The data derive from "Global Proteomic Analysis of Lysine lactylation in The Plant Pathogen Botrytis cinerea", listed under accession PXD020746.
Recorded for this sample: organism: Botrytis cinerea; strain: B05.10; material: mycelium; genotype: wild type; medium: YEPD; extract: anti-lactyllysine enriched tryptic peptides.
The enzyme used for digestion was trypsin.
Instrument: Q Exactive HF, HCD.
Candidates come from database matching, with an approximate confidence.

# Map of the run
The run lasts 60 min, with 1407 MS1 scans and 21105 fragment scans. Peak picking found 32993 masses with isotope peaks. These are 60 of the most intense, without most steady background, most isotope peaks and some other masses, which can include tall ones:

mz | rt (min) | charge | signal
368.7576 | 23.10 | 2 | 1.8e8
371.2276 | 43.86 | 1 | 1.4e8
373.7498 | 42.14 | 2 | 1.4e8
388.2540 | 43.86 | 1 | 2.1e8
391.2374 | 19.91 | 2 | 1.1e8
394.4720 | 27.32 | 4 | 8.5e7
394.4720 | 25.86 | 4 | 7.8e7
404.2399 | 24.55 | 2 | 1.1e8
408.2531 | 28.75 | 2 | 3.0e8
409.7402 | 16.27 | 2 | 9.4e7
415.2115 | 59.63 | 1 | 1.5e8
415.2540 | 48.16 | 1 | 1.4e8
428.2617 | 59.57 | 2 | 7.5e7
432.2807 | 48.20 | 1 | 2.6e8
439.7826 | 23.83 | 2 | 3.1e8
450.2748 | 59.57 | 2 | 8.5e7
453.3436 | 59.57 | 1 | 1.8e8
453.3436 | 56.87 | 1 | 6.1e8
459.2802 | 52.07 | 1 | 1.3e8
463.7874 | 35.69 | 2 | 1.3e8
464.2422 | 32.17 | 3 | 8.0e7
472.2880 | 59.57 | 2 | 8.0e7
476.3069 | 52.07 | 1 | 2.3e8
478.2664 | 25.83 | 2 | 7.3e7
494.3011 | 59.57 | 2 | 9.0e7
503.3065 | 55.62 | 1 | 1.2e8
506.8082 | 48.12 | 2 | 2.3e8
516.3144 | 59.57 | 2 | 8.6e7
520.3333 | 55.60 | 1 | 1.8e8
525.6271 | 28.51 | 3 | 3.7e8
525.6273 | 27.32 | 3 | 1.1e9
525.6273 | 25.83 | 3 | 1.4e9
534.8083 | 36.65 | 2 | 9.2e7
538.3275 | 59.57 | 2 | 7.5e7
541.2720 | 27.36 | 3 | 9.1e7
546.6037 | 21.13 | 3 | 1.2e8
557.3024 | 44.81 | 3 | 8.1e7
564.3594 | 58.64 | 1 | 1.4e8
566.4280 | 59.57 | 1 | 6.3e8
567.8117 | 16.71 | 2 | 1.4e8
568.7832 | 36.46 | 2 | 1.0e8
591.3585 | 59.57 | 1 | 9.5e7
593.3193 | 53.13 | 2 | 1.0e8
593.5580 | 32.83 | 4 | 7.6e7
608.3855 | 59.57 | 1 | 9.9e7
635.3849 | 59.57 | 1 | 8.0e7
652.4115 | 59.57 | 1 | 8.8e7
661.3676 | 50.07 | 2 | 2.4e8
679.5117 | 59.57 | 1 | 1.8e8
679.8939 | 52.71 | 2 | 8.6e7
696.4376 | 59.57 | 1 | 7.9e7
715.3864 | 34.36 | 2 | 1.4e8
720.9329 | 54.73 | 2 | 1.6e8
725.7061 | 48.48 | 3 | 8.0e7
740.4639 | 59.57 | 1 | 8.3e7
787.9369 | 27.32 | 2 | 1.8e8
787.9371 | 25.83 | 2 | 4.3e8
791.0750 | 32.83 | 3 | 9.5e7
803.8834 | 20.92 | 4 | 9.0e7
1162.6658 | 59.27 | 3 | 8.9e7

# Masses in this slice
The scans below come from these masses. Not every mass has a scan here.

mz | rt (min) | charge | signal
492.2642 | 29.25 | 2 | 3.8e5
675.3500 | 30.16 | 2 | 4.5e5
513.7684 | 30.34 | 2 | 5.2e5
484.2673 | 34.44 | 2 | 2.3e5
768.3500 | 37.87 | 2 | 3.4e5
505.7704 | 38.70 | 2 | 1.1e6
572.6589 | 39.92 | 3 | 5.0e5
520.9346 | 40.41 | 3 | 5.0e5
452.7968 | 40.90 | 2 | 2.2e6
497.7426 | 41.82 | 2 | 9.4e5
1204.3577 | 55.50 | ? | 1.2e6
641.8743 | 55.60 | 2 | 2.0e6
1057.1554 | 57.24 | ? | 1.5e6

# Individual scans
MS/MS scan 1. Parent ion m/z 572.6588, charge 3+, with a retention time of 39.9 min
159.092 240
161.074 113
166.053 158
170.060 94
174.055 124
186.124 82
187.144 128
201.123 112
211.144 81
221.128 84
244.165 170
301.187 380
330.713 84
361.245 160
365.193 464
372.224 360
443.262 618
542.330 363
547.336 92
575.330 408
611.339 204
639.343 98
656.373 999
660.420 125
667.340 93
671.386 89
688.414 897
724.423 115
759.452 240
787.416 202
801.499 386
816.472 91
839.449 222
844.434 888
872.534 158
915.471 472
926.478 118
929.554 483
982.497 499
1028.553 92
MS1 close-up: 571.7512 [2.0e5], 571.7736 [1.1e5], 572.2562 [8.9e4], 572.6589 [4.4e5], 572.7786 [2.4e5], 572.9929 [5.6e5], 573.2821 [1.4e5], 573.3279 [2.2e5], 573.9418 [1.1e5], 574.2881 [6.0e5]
Annotated peaks:
656.373: y(7)
688.414: b(6)
844.434: y(9)
443.262: y(5)
929.554: b(9)
915.471: y(10)
365.193: b(3)
575.330: b(5)
801.499: b(7)
301.187: y(3)
542.330: y(6)
372.224: y(4)
787.416: y(8)
244.165: y(2)
872.534: b(8)
660.420: a(6)
639.343: y(7)-17
547.336: a(5)
1028.553: y(11)
671.386: b(6)-17
211.144: internal PI
Possible peptides: {"INHPIILAGMNVAAGPK": "secure"}

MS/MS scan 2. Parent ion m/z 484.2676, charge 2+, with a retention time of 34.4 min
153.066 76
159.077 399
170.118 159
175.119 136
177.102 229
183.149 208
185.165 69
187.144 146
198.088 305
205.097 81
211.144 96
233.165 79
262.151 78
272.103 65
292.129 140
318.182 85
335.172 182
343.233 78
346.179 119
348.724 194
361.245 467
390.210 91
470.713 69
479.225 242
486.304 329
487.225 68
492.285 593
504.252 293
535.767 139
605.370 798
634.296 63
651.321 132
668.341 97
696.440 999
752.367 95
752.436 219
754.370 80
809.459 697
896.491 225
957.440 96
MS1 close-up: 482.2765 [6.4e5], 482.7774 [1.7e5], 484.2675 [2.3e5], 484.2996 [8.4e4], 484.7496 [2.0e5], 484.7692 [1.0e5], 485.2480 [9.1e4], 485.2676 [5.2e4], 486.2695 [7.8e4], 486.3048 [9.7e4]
Annotated peaks:
605.370: y(4)
809.459: y(6)
492.285: y(3)
361.245: y(2)
159.077: b(2)
198.088: b(3)-18
177.102: internal GF-28
896.491: y(7)
752.436: y(5)
292.129: internal SGF
346.179: internal MK[hydroxyisobutyryl]
318.182: internal GFL
205.097: internal GF
343.233: y(2)-18
Possible peptides: {"ASGFLMK[hydroxyisobutyryl]K": "favoured", "ASGFLMKK[hydroxyisobutyryl]": "outside chance"}

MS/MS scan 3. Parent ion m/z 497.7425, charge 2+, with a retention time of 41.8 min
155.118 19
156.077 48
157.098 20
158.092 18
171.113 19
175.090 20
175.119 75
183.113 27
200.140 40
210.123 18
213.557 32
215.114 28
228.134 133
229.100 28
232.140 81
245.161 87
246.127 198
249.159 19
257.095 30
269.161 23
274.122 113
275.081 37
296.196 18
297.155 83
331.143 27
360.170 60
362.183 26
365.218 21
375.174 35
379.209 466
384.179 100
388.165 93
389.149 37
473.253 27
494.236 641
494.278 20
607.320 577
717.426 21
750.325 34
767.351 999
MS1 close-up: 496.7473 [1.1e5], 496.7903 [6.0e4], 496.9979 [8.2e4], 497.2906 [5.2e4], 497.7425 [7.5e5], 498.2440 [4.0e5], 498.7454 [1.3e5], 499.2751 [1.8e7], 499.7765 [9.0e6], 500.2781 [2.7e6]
Annotated peaks:
767.351: y(6)
494.236: y(4)
607.320: y(5)
379.209: y(3)
246.127: internal IC[Carbamidomethyl]-28
228.134: b(3)
274.122: internal IC[Carbamidomethyl]
384.179: y(6)(2+)
388.165: b(4)
232.140: y(2)
175.119: y(1)
360.170: a(4)
200.140: a(3)
389.149: internal C[Carbamidomethyl]ID
375.174: y(6)-18(2+)
750.325: y(6)-17
215.114: y(2)-17
331.143: internal GIC[Carbamidomethyl]
362.183: y(3)-17
171.113: internal GI
158.092: y(1)-17
210.123: b(3)-18
Possible peptides: {"GGIC[Carbamidomethyl]IDFGR": "secure"}

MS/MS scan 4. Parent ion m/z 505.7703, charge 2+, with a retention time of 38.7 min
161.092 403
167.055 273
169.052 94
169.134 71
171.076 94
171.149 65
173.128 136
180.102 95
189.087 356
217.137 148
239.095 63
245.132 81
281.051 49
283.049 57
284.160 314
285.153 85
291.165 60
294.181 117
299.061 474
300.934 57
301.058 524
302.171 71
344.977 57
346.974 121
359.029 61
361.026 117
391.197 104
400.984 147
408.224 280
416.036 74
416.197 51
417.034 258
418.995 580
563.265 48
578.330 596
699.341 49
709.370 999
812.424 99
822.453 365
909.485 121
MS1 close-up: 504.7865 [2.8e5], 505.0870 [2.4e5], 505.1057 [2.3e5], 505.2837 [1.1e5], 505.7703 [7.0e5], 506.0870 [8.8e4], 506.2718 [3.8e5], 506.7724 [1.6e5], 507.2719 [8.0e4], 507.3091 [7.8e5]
Annotated peaks:
709.370: y(6)
578.330: y(5)
161.092: a(2)
822.453: y(7)
189.087: b(2)
284.160: b(3)-18
408.224: y(3)
217.137: internal IM-28
909.485: y(8)
294.181: y(2)
391.197: y(3)-17
171.076: b(2)-18
285.153: internal AVN
245.132: internal IM
302.171: b(3)
416.197: internal MAVN
Possible peptides: {"TSIMAVNFK": "secure"}

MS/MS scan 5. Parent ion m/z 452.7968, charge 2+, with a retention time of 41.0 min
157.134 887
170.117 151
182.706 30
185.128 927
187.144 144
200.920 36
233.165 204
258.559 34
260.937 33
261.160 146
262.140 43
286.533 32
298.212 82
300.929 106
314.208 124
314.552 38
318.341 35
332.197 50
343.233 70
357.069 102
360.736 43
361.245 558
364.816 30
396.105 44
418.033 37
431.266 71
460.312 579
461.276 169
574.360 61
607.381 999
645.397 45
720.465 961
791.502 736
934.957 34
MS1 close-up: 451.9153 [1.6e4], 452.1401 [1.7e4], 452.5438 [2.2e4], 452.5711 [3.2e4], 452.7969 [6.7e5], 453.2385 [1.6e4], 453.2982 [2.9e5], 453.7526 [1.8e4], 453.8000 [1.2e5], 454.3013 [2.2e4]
Annotated peaks:
607.381: y(4)
720.465: y(5)
185.128: b(2)
157.134: a(2)
791.502: y(6)
460.312: y(3)
361.245: y(2)
233.165: internal IF-28
461.276: internal FVK[hydroxyisobutyryl]
261.160: internal IF
314.208: internal VK[hydroxyisobutyryl]
298.212: b(3)
431.266: internal AIFV
343.233: y(2)-18
574.360: internal IFVK[hydroxyisobutyryl]
332.197: internal AIF
360.736: y(5)(2+)
Possible peptides: {"IAIFVK[hydroxyisobutyryl]K": "uncertain", "LAIFVK[hydroxyisobutyryl]K": "uncertain"}

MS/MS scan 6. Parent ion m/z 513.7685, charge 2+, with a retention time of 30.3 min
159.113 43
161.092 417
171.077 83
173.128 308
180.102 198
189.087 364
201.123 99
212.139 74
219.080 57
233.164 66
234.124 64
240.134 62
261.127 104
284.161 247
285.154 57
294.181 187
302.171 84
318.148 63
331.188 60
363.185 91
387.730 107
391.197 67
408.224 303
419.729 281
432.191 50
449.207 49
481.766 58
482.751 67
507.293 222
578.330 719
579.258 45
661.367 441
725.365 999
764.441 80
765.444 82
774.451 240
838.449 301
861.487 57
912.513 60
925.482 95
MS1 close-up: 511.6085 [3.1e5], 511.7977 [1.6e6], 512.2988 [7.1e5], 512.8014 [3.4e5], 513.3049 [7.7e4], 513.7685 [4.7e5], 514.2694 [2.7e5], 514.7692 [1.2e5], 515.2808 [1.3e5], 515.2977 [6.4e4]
Against scan 4, the neutral mass is about 16.00 Da heavier. Shared peaks include that scan's b(2), b(3), y(2), y(3) and y(5). Moved by the same mass: that scan's y(6) to 725.365, y(7) to 838.449, y(8) to 925.482.
Annotated peaks:
725.365: y(6)
578.330: y(5)
661.367: y(6)-64
161.092: a(2)
189.087: b(2)
173.128: internal SI-28
408.224: y(3)
838.449: y(7)
419.729: y(7)(2+)
284.161: b(3)-18
774.451: y(7)-64
507.293: y(4)
294.181: y(2)
387.730: y(7)-64(2+)
261.127: internal IM[Oxidation]
201.123: internal SI
925.482: y(8)
363.185: y(6)(2+)
302.171: b(3)
171.077: b(2)-18
391.197: y(3)-17
318.148: internal M[Oxidation]AV
331.188: y(6)-64(2+)
481.766: prec-64(2+)
285.154: internal AVN
861.487: y(8)-64
219.080: internal M[Oxidation]A
432.191: internal M[Oxidation]AVN
449.207: b(4)
Possible peptides: {"TSIM[Oxidation]AVNFK": "secure"}

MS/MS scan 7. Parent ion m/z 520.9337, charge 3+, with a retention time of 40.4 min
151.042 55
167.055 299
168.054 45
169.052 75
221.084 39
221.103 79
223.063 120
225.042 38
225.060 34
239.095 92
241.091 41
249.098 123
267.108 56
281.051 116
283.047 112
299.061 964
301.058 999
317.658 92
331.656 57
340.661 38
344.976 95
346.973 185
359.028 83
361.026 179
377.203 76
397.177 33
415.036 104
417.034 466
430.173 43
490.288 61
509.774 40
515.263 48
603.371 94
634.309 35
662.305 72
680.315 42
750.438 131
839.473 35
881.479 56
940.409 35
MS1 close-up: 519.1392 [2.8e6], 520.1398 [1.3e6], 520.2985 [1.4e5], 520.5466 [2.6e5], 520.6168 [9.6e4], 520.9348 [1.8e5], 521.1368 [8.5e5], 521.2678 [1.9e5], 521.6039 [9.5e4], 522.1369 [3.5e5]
Annotated peaks:
750.438: y(6)
249.098: b(2)-18
603.371: y(5)
377.203: y(3)
662.305: b(5)-18
490.288: y(4)
331.656: b(5)-18(2+)
881.479: y(7)
267.108: b(2)
515.263: prec-17(3+)
430.173: b(3)
680.315: b(5)
509.774: y(8)(2+)
340.661: b(5)(2+)
940.409: b(7)-18
397.177: b(6)-18(2+)
Possible peptides: {"EHYLHMFLLTEK": "secure"}

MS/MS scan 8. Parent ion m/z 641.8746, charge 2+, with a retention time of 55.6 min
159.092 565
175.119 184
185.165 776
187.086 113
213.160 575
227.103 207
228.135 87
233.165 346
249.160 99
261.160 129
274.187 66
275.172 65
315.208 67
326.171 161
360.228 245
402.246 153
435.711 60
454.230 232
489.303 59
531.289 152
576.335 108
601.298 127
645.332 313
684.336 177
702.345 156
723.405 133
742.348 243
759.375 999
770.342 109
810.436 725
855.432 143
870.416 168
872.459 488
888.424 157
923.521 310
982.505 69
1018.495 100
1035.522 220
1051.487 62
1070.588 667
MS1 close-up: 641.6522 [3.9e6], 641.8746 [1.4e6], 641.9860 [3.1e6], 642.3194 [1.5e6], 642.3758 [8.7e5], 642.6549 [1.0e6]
Annotated peaks:
185.165: a(2)
810.436: y(7)
1070.588: y(9)
213.160: b(2)
923.521: y(8)
360.228: b(3)
723.405: y(6)
576.335: y(5)
275.172: y(2)
489.303: y(4)
Possible peptides: {"VIFISFSTLQK": "secure"}

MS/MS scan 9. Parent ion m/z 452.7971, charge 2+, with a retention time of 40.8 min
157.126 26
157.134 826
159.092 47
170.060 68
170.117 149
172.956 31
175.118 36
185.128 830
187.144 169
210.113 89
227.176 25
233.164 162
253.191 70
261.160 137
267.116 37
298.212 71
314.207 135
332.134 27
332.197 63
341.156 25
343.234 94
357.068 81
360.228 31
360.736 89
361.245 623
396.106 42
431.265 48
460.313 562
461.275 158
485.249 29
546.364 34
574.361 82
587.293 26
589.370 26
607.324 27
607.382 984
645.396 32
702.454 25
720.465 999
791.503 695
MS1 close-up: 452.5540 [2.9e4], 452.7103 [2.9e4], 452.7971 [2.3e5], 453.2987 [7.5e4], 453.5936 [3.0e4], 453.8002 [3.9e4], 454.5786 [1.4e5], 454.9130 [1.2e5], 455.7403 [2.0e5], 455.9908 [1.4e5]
Annotated peaks:
720.465: y(5)
607.382: y(4)
185.128: b(2)
157.134: a(2)
791.503: y(6)
361.245: y(2)
460.313: y(3)
233.164: internal IF-28
461.275: internal FVK[hydroxyisobutyryl]
261.160: internal IF
314.207: internal VK[hydroxyisobutyryl]
343.234: y(2)-18
360.736: y(5)(2+)
574.361: internal IFVK[hydroxyisobutyryl]
298.212: b(3)
332.197: internal AIF
431.265: internal AIFV
360.228: internal IFV
589.370: y(4)-18
Possible peptides: {"IAIFVK[hydroxyisobutyryl]K": "uncertain", "LAIFVK[hydroxyisobutyryl]K": "uncertain"}

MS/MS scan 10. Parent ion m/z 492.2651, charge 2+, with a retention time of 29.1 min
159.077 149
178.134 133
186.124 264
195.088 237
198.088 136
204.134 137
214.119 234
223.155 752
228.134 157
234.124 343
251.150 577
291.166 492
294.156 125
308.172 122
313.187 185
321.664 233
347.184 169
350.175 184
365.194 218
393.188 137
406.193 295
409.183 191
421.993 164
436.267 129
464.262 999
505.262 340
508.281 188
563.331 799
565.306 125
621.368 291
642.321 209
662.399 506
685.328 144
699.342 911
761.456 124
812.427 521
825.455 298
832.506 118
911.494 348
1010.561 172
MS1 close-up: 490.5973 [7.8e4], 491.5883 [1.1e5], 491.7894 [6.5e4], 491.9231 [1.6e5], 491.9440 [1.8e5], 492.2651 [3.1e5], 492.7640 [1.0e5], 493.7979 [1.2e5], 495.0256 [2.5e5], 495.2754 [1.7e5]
Annotated peaks:
825.455: y(6)
621.368: y(4)
508.281: y(3)
159.077: b(2)
198.088: b(3)-18
761.456: y(6)-64
Possible peptides: {"ASGFLM[Oxidation]K[hydroxyisobutyryl]K": "uncertain"}

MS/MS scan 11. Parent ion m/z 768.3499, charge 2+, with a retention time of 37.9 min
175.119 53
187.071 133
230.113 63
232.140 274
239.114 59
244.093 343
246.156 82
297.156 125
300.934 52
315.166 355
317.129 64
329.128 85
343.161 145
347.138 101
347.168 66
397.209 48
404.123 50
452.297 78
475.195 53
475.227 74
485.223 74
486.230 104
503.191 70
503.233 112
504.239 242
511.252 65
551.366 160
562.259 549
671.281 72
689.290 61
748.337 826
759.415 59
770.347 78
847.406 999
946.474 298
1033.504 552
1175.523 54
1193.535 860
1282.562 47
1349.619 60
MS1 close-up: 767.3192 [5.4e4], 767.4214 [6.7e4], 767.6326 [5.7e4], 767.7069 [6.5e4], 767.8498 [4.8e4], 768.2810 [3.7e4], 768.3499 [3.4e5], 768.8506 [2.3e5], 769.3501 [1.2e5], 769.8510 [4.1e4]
Annotated peaks:
847.406: y(7)
1193.535: y(10)
748.337: y(6)
1033.504: y(9)
562.259: y(5)
315.166: a(4)
244.093: b(3)
946.474: y(8)
232.140: y(2)
343.161: b(4)
187.071: b(2)
347.138: internal VC[Carbamidomethyl]S
329.128: internal VC[Carbamidomethyl]S-18
770.347: b(8)-18
475.227: y(4)
671.281: b(7)-18
503.191: b(5)
347.168: y(3)
317.129: internal GVC[Carbamidomethyl]
689.290: b(7)
1349.619: y(12)
1175.523: y(10)-18
475.195: a(5)
175.119: y(1)
Possible peptides: {"GEGVC[Carbamidomethyl]SVVWSQDGR": "secure"}

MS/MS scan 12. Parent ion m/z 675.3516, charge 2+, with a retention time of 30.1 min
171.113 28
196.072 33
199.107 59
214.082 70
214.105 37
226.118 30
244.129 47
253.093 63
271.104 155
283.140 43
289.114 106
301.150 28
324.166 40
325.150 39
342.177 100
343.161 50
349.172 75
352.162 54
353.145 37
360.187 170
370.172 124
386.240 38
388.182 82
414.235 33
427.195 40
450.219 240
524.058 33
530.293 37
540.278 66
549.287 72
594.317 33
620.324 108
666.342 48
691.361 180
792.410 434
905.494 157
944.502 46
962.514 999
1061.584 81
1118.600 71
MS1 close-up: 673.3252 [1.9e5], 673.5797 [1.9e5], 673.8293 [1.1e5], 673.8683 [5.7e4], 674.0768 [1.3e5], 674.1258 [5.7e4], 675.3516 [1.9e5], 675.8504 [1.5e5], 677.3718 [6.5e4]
Annotated peaks:
962.514: y(10)
792.410: y(8)
450.219: y(4)
691.361: y(7)
360.187: a(5)
905.494: y(9)
271.104: b(4)-18
370.172: b(5)-18
620.324: y(6)
289.114: b(4)
388.182: b(5)
1061.584: y(11)
349.172: y(3)
549.287: y(5)
1118.600: y(12)
214.082: b(3)-18
540.278: b(7)-18
666.342: prec-18(2+)
244.129: y(2)-18
944.502: y(10)-18
427.195: b(6)-18
594.317: y(13)-18(2+)
301.150: internal SGVG
171.113: internal GL
Possible peptides: {"GSSGVGLTAAVTSDK": "secure"}

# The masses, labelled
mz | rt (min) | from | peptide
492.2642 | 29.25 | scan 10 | ASGFLM[Oxidation]K[hydroxyisobutyryl]K (only a guess)
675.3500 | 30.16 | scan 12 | GSSGVGLTAAVTSDK
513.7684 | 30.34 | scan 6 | TSIM[Oxidation]AVNFK
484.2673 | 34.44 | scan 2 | ASGFLMK[hydroxyisobutyryl]K (site uncertain)
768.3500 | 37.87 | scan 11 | GEGVC[Carbamidomethyl]SVVWSQDGR
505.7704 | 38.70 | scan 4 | TSIMAVNFK
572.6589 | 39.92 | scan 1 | INHPIILAGMNVAAGPK
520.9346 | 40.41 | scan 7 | EHYLHMFLLTEK
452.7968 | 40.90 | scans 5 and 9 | IAIFVK[hydroxyisobutyryl]K (I or L uncertain)
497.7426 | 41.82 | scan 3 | GGIC[Carbamidomethyl]IDFGR
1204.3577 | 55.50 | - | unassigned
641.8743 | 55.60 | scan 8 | VIFISFSTLQK
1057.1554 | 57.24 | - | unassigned